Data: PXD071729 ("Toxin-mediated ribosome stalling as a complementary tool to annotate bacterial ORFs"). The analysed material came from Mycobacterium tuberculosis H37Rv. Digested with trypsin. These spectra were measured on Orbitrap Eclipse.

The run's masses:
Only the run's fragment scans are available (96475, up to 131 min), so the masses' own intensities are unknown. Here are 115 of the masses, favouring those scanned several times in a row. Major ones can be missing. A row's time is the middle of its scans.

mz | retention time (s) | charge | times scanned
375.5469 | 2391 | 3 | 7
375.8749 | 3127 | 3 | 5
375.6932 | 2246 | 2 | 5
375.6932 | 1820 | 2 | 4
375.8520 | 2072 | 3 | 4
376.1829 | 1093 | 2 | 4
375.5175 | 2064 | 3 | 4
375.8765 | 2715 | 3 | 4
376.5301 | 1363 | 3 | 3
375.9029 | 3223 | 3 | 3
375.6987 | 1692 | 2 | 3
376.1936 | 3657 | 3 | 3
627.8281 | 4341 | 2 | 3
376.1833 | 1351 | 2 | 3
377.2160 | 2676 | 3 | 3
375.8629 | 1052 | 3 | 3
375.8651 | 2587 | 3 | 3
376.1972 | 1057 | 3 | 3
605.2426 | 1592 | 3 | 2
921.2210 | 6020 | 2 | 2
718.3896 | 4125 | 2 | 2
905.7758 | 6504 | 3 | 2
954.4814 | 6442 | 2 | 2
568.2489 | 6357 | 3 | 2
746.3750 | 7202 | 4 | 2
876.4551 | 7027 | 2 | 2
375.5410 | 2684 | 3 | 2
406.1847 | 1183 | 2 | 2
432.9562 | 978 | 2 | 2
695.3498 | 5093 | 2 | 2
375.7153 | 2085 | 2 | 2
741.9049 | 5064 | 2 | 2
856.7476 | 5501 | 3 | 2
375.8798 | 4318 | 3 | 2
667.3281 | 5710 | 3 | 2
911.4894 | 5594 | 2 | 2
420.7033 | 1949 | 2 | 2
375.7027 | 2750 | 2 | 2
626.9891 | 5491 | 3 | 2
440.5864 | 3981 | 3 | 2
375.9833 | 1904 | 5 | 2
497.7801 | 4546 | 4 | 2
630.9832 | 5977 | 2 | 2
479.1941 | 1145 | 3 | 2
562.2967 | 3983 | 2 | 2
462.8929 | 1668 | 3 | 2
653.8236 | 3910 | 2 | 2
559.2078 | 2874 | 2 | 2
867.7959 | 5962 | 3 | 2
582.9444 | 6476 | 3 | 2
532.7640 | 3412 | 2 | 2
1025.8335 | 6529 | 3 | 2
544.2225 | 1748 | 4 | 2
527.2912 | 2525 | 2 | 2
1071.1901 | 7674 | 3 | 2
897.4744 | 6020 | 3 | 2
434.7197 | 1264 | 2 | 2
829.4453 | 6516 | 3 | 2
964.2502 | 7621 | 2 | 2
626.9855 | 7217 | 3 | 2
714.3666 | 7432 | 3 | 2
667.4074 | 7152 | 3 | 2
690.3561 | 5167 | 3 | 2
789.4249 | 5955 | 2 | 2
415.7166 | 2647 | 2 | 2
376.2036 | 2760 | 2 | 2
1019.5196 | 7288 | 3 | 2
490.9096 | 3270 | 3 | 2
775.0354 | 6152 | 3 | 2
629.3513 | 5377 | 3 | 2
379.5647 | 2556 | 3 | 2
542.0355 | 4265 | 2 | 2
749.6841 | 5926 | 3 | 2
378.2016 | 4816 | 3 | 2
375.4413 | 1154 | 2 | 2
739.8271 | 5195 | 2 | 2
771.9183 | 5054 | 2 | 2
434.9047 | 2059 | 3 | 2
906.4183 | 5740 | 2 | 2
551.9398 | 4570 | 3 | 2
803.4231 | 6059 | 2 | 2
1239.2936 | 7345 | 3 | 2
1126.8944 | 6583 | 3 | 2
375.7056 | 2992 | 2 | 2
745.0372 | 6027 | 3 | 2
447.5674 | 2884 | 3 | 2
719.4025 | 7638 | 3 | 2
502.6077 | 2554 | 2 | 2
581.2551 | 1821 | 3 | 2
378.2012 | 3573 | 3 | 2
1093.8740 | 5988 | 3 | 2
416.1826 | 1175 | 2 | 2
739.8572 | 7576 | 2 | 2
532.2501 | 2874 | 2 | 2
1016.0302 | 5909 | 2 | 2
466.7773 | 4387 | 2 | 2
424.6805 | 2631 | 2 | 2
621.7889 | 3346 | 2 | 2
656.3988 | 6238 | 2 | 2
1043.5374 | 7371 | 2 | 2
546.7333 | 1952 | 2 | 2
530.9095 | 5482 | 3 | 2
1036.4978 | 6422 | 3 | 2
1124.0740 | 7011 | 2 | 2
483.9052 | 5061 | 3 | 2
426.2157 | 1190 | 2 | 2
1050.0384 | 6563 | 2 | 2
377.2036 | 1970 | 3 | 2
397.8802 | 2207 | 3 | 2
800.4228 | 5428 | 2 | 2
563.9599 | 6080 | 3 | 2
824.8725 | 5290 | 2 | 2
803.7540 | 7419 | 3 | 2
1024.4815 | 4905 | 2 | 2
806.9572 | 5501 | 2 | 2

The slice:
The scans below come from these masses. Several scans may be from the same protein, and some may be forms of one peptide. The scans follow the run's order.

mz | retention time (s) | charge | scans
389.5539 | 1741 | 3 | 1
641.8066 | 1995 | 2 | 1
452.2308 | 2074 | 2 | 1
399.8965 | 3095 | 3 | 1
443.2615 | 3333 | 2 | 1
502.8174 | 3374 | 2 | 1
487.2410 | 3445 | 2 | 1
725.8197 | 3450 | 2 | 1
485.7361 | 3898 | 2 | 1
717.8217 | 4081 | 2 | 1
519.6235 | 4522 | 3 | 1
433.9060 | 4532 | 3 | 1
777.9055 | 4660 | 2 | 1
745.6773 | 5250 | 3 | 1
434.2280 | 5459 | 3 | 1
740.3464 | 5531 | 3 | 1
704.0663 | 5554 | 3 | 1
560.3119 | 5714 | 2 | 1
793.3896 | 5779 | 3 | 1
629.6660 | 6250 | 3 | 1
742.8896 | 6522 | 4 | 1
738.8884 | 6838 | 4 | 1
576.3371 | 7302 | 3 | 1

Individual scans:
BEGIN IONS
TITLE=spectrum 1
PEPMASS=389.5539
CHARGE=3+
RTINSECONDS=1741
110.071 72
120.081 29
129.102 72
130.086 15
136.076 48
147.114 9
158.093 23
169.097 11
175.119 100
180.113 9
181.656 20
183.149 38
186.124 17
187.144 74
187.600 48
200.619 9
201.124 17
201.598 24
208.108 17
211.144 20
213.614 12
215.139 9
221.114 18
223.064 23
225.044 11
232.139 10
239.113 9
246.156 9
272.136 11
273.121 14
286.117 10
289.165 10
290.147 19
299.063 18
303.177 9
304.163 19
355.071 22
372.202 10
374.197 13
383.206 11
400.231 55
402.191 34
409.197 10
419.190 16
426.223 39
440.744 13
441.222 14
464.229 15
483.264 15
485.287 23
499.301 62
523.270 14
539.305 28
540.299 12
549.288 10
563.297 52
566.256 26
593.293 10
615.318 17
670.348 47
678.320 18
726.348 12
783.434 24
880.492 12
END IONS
Proposed sequence: TGKPLMIHNR
Posterior probability: 99%
Other contenders: n/a
Protein: Uncharacterized metal-dependent hydrolase TatD (tatD, O08343)
What each peak is: 175.119 (y1); 110.071 (immonium H); 670.348 (y5); 426.223 (y3); 539.305 (y4); 783.434 (y6); 158.093 (y1-NH3); 440.744 (y7(2+)); 880.492 (y7); 213.614 (y3(2+)); 272.136 (y2-NH3); 289.165 (y2); 409.197 (y3-NH3)

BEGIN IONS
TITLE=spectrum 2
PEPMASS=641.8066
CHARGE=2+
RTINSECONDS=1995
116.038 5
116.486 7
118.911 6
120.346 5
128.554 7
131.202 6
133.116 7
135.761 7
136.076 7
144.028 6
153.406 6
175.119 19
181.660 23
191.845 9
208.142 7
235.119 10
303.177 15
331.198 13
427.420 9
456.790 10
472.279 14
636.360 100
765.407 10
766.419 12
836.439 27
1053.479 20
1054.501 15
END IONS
Proposed sequence: LDGC[Carbamidomethyl]AEPHVQR via the M+1 peak
Posterior probability: 99%
Other contenders: n/a
Protein: Uncharacterized metal-dependent hydrolase TatD (tatD, O08343)
What each peak is: 636.360 (y5); 836.439 (y7); 1053.479 (y9); 175.119 (y1); 303.177 (y2); 765.407 (y6); 235.119 (int PH)

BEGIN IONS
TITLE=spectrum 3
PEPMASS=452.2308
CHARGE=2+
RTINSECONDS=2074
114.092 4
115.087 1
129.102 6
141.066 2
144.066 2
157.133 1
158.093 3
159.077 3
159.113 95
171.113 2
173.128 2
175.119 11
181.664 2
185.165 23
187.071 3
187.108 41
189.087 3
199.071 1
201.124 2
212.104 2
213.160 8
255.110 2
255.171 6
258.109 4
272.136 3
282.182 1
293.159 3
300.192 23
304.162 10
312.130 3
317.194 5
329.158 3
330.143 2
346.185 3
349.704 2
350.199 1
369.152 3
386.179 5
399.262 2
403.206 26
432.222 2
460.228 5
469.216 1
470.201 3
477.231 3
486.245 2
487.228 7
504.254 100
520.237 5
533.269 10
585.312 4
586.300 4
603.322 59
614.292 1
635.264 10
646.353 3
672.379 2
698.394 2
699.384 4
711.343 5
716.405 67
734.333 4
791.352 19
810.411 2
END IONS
Proposed sequence: ADALTDAAR
Posterior probability: 90%
Other contenders: n/a
Protein: Uncharacterized metal-dependent hydrolase TatD (tatD, O08343)
What each peak is: 175.119 (y1); 533.269 (y5); 317.194 (y3); 699.384 (y7-H2O); 258.109 (b3); 158.093 (y1-NH3); 187.071 (b2); 646.353 (y6); 159.077 (a2); 432.222 (y4)
Looks chimeric with: SVLVTGGNR [z=2] - 187.108 (b2); 300.192 (b3); 346.185 (y3); 399.262 (b4); 403.206 (y4); 504.254 (y5); 603.322 (y6); 716.405 (y7)

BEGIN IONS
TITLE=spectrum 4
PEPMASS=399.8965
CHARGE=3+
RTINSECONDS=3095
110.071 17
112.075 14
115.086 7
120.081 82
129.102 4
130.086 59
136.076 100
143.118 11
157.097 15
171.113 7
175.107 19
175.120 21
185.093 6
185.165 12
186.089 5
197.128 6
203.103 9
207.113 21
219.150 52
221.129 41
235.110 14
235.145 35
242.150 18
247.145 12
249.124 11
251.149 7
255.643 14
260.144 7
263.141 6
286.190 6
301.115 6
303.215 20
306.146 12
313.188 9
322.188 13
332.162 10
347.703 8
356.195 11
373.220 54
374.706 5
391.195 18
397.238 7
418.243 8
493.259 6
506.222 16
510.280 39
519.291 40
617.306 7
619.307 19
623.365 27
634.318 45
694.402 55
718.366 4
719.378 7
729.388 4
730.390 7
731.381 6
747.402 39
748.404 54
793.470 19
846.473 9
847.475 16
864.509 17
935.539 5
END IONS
Proposed sequence: VYAAVALHPTR
Posterior probability: 99%
Other contenders: n/a
Protein: Uncharacterized metal-dependent hydrolase TatD (tatD, O08343)
What each peak is: 136.076 (immonium Y); 694.402 (y6); 373.220 (y3); 510.280 (y4); 235.145 (a2); 623.365 (y5); 175.120 (y1); 793.470 (y7); 242.150 (int AAV); 110.071 (immonium H); 864.509 (y8); 847.475 (y8-NH3); 255.643 (y4(2+)); 322.188 (int ALH); 306.146 (int YAA); 356.195 (y3-NH3); 313.188 (int AAVA); 347.703 (y6(2+)); 397.238 (y7(2+)); 263.141 (b2); 935.539 (y9)
Looks chimeric with: TTFVIDTDRK [z=3] - 203.103 (b2); 303.215 (y2); 418.243 (y3); 519.291 (y4); 634.318 (y5); 747.402 (y6); 846.473 (y7)

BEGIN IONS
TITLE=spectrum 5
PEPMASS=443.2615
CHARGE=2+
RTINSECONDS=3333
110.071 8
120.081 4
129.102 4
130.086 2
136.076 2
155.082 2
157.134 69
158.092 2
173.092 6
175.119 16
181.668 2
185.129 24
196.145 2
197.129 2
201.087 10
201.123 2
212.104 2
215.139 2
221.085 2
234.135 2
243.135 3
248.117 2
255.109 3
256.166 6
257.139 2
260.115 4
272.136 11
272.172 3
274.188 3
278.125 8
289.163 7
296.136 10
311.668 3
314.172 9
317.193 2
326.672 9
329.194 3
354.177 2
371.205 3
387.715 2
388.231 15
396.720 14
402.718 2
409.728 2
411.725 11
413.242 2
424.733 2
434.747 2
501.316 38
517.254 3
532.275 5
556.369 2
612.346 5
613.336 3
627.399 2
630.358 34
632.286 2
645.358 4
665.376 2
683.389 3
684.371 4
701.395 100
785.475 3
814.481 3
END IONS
Proposed sequence: ALAELVNR
Posterior probability: 99%
Other contenders: n/a
Protein: Uncharacterized metal-dependent hydrolase TatD (tatD, O08343)
What each peak is: 701.395 (y6); 157.134 (a2); 501.316 (y4); 630.358 (y5); 185.129 (b2); 175.119 (y1); 388.231 (y3); 272.136 (y2-NH3); 201.087 (int AE); 314.172 (int LAE); 289.163 (y2); 256.166 (b3); 173.092 (int AE-CO); 612.346 (y5-H2O); 684.371 (y6-NH3); 371.205 (y3-NH3); 814.481 (y7); 613.336 (y5-NH3); 683.389 (y6-H2O); 243.135 (int EL); 215.139 (int EL-CO); 434.747 (precursor-NH3(2+)); 158.092 (y1-NH3); 413.242 (int AELV)

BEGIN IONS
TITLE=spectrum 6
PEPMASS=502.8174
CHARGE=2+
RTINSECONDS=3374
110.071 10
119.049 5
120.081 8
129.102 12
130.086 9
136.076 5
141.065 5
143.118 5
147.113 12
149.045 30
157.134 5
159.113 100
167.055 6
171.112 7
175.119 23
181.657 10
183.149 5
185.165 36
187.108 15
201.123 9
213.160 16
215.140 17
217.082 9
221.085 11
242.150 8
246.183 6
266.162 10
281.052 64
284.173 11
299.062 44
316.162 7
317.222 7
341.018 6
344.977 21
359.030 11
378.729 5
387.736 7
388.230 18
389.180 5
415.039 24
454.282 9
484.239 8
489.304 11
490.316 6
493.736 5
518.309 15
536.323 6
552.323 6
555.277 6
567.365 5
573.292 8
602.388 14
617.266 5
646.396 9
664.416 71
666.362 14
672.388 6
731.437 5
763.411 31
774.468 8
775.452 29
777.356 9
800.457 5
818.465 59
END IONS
Proposed sequence: VLQPLGLHK
Posterior probability: 99%
Other contenders: n/a
Protein: L-asparaginase (ansA, P9WPX5)
What each peak is: 664.416 (y6); 185.165 (a2); 775.452 (y7-NH3); 388.230 (y7-NH3(2+)); 213.160 (b2); 518.309 (int PLGLH); 147.113 (y1); 129.102 (y1-H2O); 284.173 (y2); 110.071 (immonium H); 266.162 (y2-H2O); 130.086 (y1-NH3); 454.282 (y4); 567.365 (y5)
Looks chimeric with: SVSELTAAVK [z=2] - 187.108 (b2); 246.183 (y2); 317.222 (y3); 489.304 (y5); 602.388 (y6); 731.437 (y7); 818.465 (y8)

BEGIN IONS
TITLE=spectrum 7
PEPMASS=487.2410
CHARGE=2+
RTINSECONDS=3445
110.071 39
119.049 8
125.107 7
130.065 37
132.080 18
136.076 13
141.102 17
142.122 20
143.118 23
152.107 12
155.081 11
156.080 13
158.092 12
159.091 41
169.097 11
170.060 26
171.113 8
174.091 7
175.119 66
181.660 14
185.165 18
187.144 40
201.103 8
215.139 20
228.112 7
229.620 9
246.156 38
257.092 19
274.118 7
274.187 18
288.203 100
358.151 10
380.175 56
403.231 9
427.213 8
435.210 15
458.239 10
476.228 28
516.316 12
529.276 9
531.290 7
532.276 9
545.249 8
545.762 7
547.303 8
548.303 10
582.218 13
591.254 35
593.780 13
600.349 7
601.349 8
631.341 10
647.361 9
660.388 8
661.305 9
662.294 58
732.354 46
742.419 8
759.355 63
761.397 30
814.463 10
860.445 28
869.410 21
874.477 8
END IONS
Proposed sequence: LTPADWDR
Posterior probability: 99%
Other contenders: n/a
Protein: L-asparaginase (ansA, P9WPX5)
What each peak is: 175.119 (y1); 759.355 (y6); 662.294 (y5); 380.175 (y6(2+)); 159.091 (immonium W); 187.144 (a2); 591.254 (y4); 476.228 (y3); 215.139 (b2); 158.092 (y1-NH3)
Looks chimeric with: WSPGYHAEEDLR [z=3] - 274.118 (b2); 288.203 (y2); 403.231 (y3); 532.276 (y4); 732.354 (y6); 869.410 (y7)

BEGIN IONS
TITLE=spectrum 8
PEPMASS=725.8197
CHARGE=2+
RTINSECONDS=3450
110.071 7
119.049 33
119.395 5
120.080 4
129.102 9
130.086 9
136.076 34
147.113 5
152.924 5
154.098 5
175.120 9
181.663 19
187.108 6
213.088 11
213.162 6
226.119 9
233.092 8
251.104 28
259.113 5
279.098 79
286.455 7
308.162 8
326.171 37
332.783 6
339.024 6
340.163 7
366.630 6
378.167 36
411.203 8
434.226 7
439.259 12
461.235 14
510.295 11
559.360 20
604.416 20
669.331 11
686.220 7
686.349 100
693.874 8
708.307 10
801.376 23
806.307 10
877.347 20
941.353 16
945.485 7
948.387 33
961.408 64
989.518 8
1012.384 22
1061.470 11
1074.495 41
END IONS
Proposed sequence: DPLLAATGDDM[Oxidation]C[Carbamidomethyl]R
Posterior probability: 90%
Other contenders: n/a
Protein: Nitronate monooxygenase (Rv0021c, P71591)
What each peak is: 326.171 (b3); 948.387 (y9-CH4SO); 1012.384 (y9); 877.347 (y8-CH4SO); 941.353 (y8); 439.259 (b4); 510.295 (b5); 213.088 (b2); 1061.470 (y10-CH4SO); 175.120 (y1); 308.162 (b3-H2O)
Looks chimeric with: YDVLC[Carbamidomethyl]DPQNAEK [z=2] - 147.113 (y1); 279.098 (b2); 378.167 (b3); 461.235 (y4); 686.349 (y6); 801.376 (y7); 961.408 (y8); 1074.495 (y9)

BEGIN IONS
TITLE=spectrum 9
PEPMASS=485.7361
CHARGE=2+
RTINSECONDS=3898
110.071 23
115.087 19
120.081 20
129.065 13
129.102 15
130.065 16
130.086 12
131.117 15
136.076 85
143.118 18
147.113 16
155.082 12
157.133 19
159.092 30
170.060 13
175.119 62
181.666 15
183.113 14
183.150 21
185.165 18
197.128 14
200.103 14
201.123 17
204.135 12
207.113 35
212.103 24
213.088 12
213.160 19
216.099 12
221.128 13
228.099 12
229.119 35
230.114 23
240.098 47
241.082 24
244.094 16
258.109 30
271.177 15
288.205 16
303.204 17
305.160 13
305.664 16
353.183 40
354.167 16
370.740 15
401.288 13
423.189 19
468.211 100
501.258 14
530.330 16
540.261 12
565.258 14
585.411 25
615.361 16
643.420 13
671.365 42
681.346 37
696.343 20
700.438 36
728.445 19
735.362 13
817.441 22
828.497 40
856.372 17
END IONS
Proposed sequence: AYGLGWM[Oxidation]R via the M+1 peak
Posterior probability: 35%
Other contenders: n/a
Protein: Uncharacterized metal-dependent hydrolase TatD (tatD, O08343), if the peptide is right
What each peak is: 136.076 (immonium Y); 175.119 (y1); 671.365 (y6-CH4SO); 207.113 (a2); 159.092 (immonium W); 501.258 (y4-CH4SO); 565.258 (y4); 735.362 (y6)

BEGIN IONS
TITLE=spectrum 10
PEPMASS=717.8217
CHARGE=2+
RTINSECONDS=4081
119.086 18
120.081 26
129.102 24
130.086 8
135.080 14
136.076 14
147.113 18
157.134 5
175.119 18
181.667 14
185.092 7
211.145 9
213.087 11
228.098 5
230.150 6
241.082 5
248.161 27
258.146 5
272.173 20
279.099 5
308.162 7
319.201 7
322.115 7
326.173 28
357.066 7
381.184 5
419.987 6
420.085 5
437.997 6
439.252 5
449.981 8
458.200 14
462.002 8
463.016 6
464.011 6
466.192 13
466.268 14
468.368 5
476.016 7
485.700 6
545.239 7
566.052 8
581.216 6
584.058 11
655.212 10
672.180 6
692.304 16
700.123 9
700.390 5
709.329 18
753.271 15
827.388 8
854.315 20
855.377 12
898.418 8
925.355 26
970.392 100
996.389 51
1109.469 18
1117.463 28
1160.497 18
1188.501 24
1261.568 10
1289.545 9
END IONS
Against scan 8, this peptide measures about 16.00 Da lighter. Recurring here: scan 8's b2, b3, b4 and y1. Shifted by that mass: scan 8's y8 to 925.355, y9 to 996.389.
Proposed sequence: DPLLAATGDDMC[Carbamidomethyl]R
Posterior probability: 99%
Other contenders: n/a
Protein: Nitronate monooxygenase (Rv0021c, P71591)
What each peak is: 996.389 (y9); 326.173 (b3); 925.355 (y8); 854.315 (y7); 1109.469 (y10); 175.119 (y1); 753.271 (y6); 466.192 (y3); 213.087 (b2); 308.162 (b3-H2O); 185.092 (a2); 581.216 (y4); 439.252 (b4)
Looks chimeric with: GREDSFYDFATK [z=2] - 147.113 (y1); 248.161 (y2); 458.200 (b4); 466.268 (y4); 692.304 (b6); 970.392 (b8); 1117.463 (b9); 1188.501 (b10); 1289.545 (b11)

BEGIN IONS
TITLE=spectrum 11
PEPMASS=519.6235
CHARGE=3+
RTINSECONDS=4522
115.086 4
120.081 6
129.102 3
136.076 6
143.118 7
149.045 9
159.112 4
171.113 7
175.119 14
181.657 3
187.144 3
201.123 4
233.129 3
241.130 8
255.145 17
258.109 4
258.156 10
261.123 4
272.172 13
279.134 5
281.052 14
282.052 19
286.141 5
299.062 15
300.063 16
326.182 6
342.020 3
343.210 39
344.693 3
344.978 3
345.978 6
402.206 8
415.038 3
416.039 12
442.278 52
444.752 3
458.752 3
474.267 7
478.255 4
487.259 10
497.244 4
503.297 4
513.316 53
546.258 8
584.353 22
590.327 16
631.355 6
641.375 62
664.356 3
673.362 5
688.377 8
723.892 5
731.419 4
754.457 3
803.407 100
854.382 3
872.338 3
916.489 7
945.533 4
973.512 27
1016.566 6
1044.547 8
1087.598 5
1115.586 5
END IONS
Proposed sequence: TRPYLGDLGAAVAPR
Posterior probability: 99%
Other contenders: n/a
Protein: L-asparaginase (ansA, P9WPX5)
What each peak is: 803.407 (b7); 641.375 (y7); 513.316 (y5); 442.278 (y4); 343.210 (y3); 973.512 (b9); 584.353 (y6); 255.145 (y2-NH3); 175.119 (y1); 272.172 (y2); 487.259 (b9(2+)); 258.156 (b2); 241.130 (b2-NH3); 688.377 (b6); 1044.547 (b10); 402.206 (b7(2+)); 546.258 (int PYLGD); 143.118 (int LG-CO); 916.489 (b8); 171.113 (int LG); 631.355 (b5); 136.076 (immonium Y); 326.182 (y3-NH3); 1115.586 (b11); 1087.598 (a11); 286.141 (int LGD); 261.123 (int PY); 478.255 (b9-H2O(2+)); 754.457 (y8); 233.129 (int PY-CO); 458.752 (b8(2+)); 344.693 (b6(2+))

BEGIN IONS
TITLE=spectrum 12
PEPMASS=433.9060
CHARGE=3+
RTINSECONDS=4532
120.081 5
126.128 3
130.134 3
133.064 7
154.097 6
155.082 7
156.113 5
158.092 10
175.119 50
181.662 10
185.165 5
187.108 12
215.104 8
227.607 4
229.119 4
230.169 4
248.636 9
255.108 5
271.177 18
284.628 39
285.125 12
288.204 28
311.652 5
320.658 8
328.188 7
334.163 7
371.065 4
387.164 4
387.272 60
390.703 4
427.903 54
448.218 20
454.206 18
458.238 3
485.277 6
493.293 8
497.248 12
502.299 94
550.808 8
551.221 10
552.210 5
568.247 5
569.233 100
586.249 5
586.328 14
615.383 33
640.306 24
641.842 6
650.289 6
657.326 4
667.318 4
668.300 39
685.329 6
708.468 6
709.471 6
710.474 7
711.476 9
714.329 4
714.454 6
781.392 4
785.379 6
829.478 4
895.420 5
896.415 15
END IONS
Proposed sequence: QADRDVLDVLR
Posterior probability: 99%
Other contenders: n/a
Protein: Uncharacterized metal-dependent hydrolase TatD (tatD, O08343)
What each peak is: 569.233 (b5-NH3); 502.299 (y4); 387.272 (y3); 427.903 (precursor-H2O(3+)); 175.119 (y1); 284.628 (b5-H2O(2+)); 668.300 (b6-NH3); 615.383 (y5); 288.204 (y2); 448.218 (b8-H2O(2+)); 271.177 (y2-NH3); 454.206 (b4-NH3); 896.415 (b8-NH3); 586.328 (y10(2+)); 187.108 (int DV-CO); 158.092 (y1-NH3); 550.808 (y9(2+)); 493.293 (y8(2+)); 215.104 (int DV); 328.188 (int DVL); 334.163 (b6-H2O(2+)); 714.454 (y6); 485.277 (y4-NH3); 685.329 (b6); 895.420 (b8-H2O); 568.247 (b5-H2O); 229.119 (int LD); 829.478 (y7); 387.164 (int DRD); 781.392 (b7-NH3); 227.607 (b4-NH3(2+)); 390.703 (b7-H2O(2+)); 667.318 (b6-H2O)

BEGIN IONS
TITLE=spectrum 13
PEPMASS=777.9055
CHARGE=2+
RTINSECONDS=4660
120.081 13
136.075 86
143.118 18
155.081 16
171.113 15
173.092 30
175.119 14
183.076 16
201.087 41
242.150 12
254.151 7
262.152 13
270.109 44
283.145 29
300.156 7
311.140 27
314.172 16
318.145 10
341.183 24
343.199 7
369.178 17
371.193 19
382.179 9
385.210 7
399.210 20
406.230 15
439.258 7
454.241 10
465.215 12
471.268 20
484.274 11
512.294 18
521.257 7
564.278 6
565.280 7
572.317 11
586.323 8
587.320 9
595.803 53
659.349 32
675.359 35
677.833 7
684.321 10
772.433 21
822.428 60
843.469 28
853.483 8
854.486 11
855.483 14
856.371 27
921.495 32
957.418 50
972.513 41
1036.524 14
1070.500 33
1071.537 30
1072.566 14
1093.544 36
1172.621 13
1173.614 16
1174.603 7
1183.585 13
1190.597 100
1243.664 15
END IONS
Proposed sequence: FYATVEALSTPQAR via the M+1 peak
Posterior probability: 99%
Other contenders: n/a
Protein: Nitronate monooxygenase (Rv0021c, P71591)
What each peak is: 136.075 (immonium Y); 972.513 (y9); 659.349 (y6); 283.145 (a2); 843.469 (y8); 311.140 (b2); 772.433 (y7); 471.268 (y4); 314.172 (int EAL); 1173.614 (y11 iso1); 1243.664 (y12); 175.119 (y1); 120.081 (immonium F); 1172.621 (y11); 465.215 (b4-H2O); 572.317 (y5); 454.241 (y4-NH3); 382.179 (b3); 300.156 (int VEA); 565.280 (b5-H2O iso1); 564.278 (b5-H2O)

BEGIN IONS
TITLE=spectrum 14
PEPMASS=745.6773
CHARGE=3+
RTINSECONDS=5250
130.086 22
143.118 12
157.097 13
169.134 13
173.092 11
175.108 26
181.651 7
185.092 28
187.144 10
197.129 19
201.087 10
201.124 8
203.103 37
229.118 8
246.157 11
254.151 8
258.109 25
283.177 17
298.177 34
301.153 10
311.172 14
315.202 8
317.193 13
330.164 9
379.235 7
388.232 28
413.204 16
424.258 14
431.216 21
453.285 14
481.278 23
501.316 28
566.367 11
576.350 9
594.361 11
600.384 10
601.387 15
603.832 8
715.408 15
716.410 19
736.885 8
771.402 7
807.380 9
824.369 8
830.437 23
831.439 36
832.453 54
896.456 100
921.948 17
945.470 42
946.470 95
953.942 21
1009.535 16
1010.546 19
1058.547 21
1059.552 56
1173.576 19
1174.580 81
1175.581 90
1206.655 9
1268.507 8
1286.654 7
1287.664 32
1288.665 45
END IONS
Proposed sequence: AEGAPDTVILHC[Carbamidomethyl]FSSDAAM[Oxidation]AR
Posterior probability: 90%
Other contenders: n/a
Protein: Uncharacterized metal-dependent hydrolase TatD (tatD, O08343)
What each peak is: 258.109 (b3); 953.942 (y17(2+)); 921.948 (y17-CH4SO(2+)); 246.157 (y2); 173.092 (a2); 201.087 (b2); 824.369 (y8); 1268.507 (y11)
Looks chimeric with: TTLDLDDDVIAAAR [z=2] - 203.103 (b2); 317.193 (y3); 388.232 (y4); 431.216 (b4); 501.316 (y5); 600.384 (y6); 715.408 (y7); 830.437 (y8); 945.470 (y9); 1058.547 (y10); 1173.576 (y11); 1286.654 (y12)

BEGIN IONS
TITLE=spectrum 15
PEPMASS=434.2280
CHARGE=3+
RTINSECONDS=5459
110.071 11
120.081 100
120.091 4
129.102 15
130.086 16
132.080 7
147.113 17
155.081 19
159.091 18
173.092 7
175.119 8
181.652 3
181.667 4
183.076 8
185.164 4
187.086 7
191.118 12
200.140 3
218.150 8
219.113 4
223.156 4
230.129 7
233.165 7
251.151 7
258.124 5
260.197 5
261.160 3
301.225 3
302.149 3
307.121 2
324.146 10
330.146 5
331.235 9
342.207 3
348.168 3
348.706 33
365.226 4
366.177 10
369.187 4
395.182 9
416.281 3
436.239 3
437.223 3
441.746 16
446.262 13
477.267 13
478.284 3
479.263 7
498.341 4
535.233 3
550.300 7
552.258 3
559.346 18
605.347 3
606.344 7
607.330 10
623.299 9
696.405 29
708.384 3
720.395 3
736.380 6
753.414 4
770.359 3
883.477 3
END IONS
Proposed sequence: EAFAWHIDLAK
Posterior probability: 99%
Other contenders: n/a
Protein: Uncharacterized metal-dependent hydrolase TatD (tatD, O08343)
What each peak is: 120.081 (immonium F); 348.706 (y6(2+)); 696.405 (y6); 559.346 (y5); 159.091 (immonium W); 147.113 (y1); 130.086 (y1-NH3); 441.746 (y7(2+)); 129.102 (y1-H2O); 446.262 (y4); 477.267 (y8(2+)); 191.118 (int AF-CO); 110.071 (immonium H); 324.146 (int WH); 366.177 (int HID); 331.235 (y3); 395.182 (int AWH); 218.150 (y2); 183.076 (b2-H2O); 479.263 (int HIDL); 230.129 (int AW-CO); 251.151 (int HI); 173.092 (a2); 330.146 (b3-H2O); 258.124 (int AW); 219.113 (int AF); 223.156 (int HI-CO); 200.140 (y2-H2O); 552.258 (int WHID)

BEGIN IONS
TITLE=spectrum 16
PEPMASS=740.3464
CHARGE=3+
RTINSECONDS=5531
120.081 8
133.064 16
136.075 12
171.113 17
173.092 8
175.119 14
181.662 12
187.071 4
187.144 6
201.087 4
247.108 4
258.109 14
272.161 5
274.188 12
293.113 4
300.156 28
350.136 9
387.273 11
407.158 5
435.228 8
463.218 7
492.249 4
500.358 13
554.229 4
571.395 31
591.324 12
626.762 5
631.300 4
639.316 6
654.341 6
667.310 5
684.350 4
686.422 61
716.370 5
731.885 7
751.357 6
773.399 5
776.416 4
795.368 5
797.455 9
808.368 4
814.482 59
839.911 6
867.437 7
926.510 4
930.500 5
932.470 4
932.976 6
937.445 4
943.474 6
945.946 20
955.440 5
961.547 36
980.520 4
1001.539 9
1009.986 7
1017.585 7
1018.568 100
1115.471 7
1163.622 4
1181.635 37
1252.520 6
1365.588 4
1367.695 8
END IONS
Against scan 14, the neutral mass is about 15.99 Da lighter. Recurring here: that scan's b2 and b3. Moved by the same mass, divided by the ion's charge: scan 14's y8 to 808.368, y11 to 1252.520, y17(2+) to 945.946.
Proposed sequence: AEGAPDTVILHC[Carbamidomethyl]FSSDAAMAR
Posterior probability: 99%
Other contenders: n/a
Protein: Uncharacterized metal-dependent hydrolase TatD (tatD, O08343)
What each peak is: 945.946 (y17(2+)); 175.119 (y1); 258.109 (b3); 120.081 (immonium F); 173.092 (a2); 1115.471 (y10); 1009.986 (y19(2+)); 1252.520 (y11); 839.911 (y15(2+)); 955.440 (y9); 626.762 (y11(2+)); 201.087 (b2); 1365.588 (y12); 937.445 (y17-NH3(2+)); 808.368 (y8)

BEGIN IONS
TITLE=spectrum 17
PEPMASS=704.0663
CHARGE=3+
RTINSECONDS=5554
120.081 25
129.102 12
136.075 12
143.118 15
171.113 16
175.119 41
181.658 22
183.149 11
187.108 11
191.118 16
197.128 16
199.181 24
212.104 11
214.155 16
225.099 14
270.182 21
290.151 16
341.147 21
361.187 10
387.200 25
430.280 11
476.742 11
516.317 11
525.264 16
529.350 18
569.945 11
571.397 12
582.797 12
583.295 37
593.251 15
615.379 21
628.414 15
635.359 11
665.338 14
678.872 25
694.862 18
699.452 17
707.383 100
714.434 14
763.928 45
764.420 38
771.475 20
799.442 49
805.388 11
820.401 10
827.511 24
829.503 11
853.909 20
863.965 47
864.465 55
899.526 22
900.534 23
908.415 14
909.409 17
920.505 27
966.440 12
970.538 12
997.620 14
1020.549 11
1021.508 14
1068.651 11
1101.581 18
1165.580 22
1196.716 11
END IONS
Proposed sequence: AVVLEALGSGNAGAAVIEGVRR via the M+1 peak
Posterior probability: 90%
Other contenders: n/a
Protein: L-asparaginase (ansA, P9WPX5)
What each peak is: 707.383 (y15(2+)); 864.465 (y18(2+) iso1); 799.442 (y17(2+)); 863.965 (y18(2+)); 763.928 (y16(2+)); 175.119 (y1); 920.505 (y19(2+)); 678.872 (y14(2+)); 270.182 (b3); 171.113 (b2); 143.118 (a2); 635.359 (y13(2+))

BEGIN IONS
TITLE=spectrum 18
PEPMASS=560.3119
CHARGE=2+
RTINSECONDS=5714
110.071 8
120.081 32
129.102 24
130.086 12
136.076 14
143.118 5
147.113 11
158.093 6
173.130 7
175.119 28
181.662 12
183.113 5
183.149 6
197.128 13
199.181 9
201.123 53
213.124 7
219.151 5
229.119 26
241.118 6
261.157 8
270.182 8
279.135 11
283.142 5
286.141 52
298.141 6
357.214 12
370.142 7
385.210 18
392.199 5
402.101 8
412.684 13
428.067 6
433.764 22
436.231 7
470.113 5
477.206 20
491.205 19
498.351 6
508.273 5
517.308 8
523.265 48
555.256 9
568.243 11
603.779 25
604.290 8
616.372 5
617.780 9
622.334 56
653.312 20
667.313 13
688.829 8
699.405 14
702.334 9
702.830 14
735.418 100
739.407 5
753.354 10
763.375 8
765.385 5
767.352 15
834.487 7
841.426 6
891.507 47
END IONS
Proposed sequence: DLGVLVSFGGR
Posterior probability: 99%
Other contenders: n/a
Protein: L-asparaginase (ansA, P9WPX5)
What each peak is: 735.418 (y7); 622.334 (y6); 201.123 (a2); 286.141 (b3); 523.265 (y5); 891.507 (y9); 120.081 (immonium F); 175.119 (y1); 229.119 (b2); 385.210 (b4); 357.214 (a4); 270.182 (int LGV); 436.231 (y4); 834.487 (y8); 158.093 (y1-NH3)

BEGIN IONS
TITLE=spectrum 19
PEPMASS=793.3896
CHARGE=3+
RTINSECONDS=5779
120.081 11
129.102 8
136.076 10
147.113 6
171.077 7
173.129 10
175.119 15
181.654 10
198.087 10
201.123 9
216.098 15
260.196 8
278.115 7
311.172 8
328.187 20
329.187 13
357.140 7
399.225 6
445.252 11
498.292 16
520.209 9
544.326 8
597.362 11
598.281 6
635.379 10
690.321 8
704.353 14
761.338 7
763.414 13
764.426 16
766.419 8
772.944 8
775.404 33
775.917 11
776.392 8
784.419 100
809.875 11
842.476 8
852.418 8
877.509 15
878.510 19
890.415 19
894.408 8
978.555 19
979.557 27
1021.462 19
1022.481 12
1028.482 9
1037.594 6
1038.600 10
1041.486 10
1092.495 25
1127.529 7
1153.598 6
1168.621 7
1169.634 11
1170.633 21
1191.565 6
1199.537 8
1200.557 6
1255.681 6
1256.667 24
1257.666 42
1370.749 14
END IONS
Proposed sequence: VDIVAVYPGSDAVAMDAC[Carbamidomethyl]VAAGAR
Posterior probability: 99%
Other contenders: n/a
Protein: L-asparaginase (ansA, P9WPX5)
What each peak is: 1092.495 (y11); 328.187 (b3); 890.415 (y9); 1021.462 (y10); 498.292 (b5); 175.119 (y1); 704.353 (y7); 809.875 (y17(2+)); 445.252 (y5); 597.362 (b6); 136.076 (immonium Y); 544.326 (y6); 761.338 (y16(2+)); 357.140 (int PGSD); 1191.565 (y12); 399.225 (int DIVA)

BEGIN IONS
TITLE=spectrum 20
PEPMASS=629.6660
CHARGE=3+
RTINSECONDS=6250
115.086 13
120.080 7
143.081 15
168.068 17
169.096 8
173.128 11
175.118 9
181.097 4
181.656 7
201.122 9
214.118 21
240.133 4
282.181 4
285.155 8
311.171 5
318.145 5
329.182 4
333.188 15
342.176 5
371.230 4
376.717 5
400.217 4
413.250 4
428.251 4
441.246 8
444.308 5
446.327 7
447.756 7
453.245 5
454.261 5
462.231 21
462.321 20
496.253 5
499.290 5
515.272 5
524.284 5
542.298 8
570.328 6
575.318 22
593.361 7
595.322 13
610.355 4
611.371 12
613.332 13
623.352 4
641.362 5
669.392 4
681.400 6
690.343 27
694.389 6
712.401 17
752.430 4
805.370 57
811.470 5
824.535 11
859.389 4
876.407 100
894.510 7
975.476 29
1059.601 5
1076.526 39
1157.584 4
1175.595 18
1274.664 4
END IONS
Proposed sequence: AAAAGVTAVVTVADDLESAR
Posterior probability: 99%
Other contenders: n/a
Protein: Uncharacterized metal-dependent hydrolase TatD (tatD, O08343)
What each peak is: 876.407 (y8); 805.370 (y7); 1076.526 (y10); 975.476 (y9); 690.343 (y6); 575.318 (y5); 462.231 (y4); 214.118 (b3); 1175.595 (y11); 712.401 (b9); 333.188 (y3); 143.081 (b2); 115.086 (a2); 595.322 (b8-H2O); 613.332 (b8); 173.128 (int VT-CO); 175.118 (y1); 201.122 (int VT); 285.155 (b4); 542.298 (b7); 441.246 (b6); 894.510 (b11-H2O); 694.389 (b9-H2O); 342.176 (b5); 524.284 (b7-H2O); 811.470 (b10); 1274.664 (y12); 1157.584 (y11-H2O); 329.182 (int AGVT); 413.250 (a6); 371.230 (int VTAV); 859.389 (y8-NH3)

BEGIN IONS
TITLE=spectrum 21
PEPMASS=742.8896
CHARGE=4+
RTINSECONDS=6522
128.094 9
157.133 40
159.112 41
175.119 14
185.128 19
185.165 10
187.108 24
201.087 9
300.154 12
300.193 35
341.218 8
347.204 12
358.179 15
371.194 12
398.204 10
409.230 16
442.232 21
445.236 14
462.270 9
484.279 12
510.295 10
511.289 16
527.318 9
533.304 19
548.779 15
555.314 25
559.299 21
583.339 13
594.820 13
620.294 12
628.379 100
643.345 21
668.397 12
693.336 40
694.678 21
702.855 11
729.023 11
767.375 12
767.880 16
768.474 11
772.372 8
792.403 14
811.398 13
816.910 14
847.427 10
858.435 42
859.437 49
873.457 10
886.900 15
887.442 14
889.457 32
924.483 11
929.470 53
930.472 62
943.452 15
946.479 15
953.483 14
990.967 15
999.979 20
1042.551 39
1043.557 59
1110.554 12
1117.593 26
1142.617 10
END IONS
Proposed sequence: EAVPLM[Oxidation]PVEQLLVETDAPYLTPHPHR
Posterior probability: 99%
Other contenders: n/a
Protein: Uncharacterized metal-dependent hydrolase TatD (tatD, O08343)
What each peak is: 1117.593 (y9); 559.299 (y9(2+)); 643.345 (y5); 767.880 (y13(2+) iso1); 409.230 (y3); 175.119 (y1); 816.910 (y14(2+)); 594.820 (y10(2+)); 767.375 (y13(2+)); 300.154 (b3); 1110.554 (b10); 702.855 (y12(2+)); 873.457 (y15(2+)); 510.295 (b5); 201.087 (b2)

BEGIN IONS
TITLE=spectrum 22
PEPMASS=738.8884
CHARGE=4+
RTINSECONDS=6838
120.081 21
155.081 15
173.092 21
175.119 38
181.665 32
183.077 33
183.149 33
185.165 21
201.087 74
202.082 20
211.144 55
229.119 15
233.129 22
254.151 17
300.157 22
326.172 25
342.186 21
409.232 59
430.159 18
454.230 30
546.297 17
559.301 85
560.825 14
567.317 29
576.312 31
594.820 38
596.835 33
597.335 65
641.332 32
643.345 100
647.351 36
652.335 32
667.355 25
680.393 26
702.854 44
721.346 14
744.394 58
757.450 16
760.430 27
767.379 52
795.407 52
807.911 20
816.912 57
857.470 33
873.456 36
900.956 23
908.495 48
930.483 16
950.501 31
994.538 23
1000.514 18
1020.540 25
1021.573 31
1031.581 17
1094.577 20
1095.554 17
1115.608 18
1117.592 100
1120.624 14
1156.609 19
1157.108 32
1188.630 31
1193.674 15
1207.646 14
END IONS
Compared with scan 21, the neutral mass is about 16.00 Da lighter. The peaks in common include that scan's y5, y9, y9(2+), y10(2+), y12(2+), y13(2+), y14(2+) and y15(2+).
Proposed sequence: EAVPLMPVEQLLVETDAPYLTPHPHR
Posterior probability: 99%
Other contenders: n/a
Protein: Uncharacterized metal-dependent hydrolase TatD (tatD, O08343)
What each peak is: 643.345 (y5); 1117.592 (y9); 559.301 (y9(2+)); 201.087 (b2); 409.232 (y3); 744.394 (y6); 816.912 (y14(2+)); 211.144 (int PL); 767.379 (y13(2+)); 702.854 (y12(2+)); 175.119 (y1); 594.820 (y10(2+)); 873.456 (y15(2+)); 183.077 (b2-H2O); 183.149 (int PL-CO); 857.470 (y7); 652.335 (y11(2+)); 1157.108 (y20(2+) iso1); 641.332 (b6); 1188.630 (y10); 454.230 (int PVEQ); 567.317 (int PVEQL); 667.355 (int PLMPVE); 1020.540 (y8); 326.172 (int PVE); 300.157 (b3); 173.092 (a2); 342.186 (int PLM); 807.911 (y14-H2O(2+)); 1156.609 (y20(2+)); 546.297 (y4); 229.119 (int VE); 1207.646 (b11)
Looks chimeric with: SSVLDQEQLWGTLLASAAATR [z=3] - 576.312 (y6); 647.351 (y7); 760.430 (y8); 1031.581 (y11)

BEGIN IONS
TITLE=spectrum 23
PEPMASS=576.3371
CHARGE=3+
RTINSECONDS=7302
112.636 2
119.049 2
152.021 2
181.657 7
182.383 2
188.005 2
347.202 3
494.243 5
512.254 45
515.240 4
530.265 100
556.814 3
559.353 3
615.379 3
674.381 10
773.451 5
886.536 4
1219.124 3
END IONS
Proposed sequence: STLTLVPEIVDLVTAR
Posterior probability: 90%
Other contenders: n/a
Protein: Nitronate monooxygenase (Rv0021c, P71591)
What each peak is: 674.381 (y6); 773.451 (y7); 886.536 (y8); 347.202 (y3); 559.353 (y5); 556.814 (y10(2+)); 615.379 (b6)

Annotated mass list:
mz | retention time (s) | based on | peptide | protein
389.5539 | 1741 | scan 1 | TGKPLMIHNR | tatD
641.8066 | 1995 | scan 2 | LDGC[Carbamidomethyl]AEPHVQR via the M+1 peak | tatD
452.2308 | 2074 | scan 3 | ADALTDAAR | tatD
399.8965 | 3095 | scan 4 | VYAAVALHPTR | tatD
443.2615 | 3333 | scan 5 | ALAELVNR | tatD
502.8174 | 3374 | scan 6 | VLQPLGLHK | ansA
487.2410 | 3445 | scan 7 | LTPADWDR | ansA
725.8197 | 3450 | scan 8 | DPLLAATGDDM[Oxidation]C[Carbamidomethyl]R | Nitronate monooxygenase (P71591)
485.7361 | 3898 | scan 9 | AYGLGWM[Oxidation]R via the M+1 peak (only a guess) | tatD, if the peptide is right
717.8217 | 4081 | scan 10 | DPLLAATGDDMC[Carbamidomethyl]R | Nitronate monooxygenase (P71591)
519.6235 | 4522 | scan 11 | TRPYLGDLGAAVAPR | ansA
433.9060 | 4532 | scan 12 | QADRDVLDVLR | tatD
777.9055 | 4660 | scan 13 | FYATVEALSTPQAR via the M+1 peak | Nitronate monooxygenase (P71591)
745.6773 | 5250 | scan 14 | AEGAPDTVILHC[Carbamidomethyl]FSSDAAM[Oxidation]AR | tatD
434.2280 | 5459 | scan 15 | EAFAWHIDLAK | tatD
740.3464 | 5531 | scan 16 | AEGAPDTVILHC[Carbamidomethyl]FSSDAAMAR | tatD
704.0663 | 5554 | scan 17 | AVVLEALGSGNAGAAVIEGVRR via the M+1 peak | ansA
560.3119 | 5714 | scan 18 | DLGVLVSFGGR | ansA
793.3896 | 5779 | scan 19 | VDIVAVYPGSDAVAMDAC[Carbamidomethyl]VAAGAR | ansA
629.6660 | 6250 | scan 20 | AAAAGVTAVVTVADDLESAR | tatD
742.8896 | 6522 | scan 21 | EAVPLM[Oxidation]PVEQLLVETDAPYLTPHPHR | tatD
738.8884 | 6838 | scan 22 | EAVPLMPVEQLLVETDAPYLTPHPHR | tatD
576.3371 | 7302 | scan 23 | STLTLVPEIVDLVTAR | Nitronate monooxygenase (P71591)

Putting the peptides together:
- Scans 1, 2, 3, 4, 5, 12, 14, 15, 16, 20, 21 and 22: 10 peptides of Uncharacterized metal-dependent hydrolase TatD (tatD, O08343). These scans cover residues 26-45, 57-76, 104-125, 127-168, 193-218 and 233-240 of its 264 residues. Scan 9 may belong here too.
- Scans 6, 7, 11, 17, 18 and 19: 6 peptides of L-asparaginase (ansA, P9WPX5). These scans cover residues 55-62, 138-157 and 185-245 of its 315 residues.
- Scans 8, 10, 13 and 23: 3 peptides of Nitronate monooxygenase (Rv0021c, P71591). These scans cover residues 150-165 and 200-226 of its 322 residues.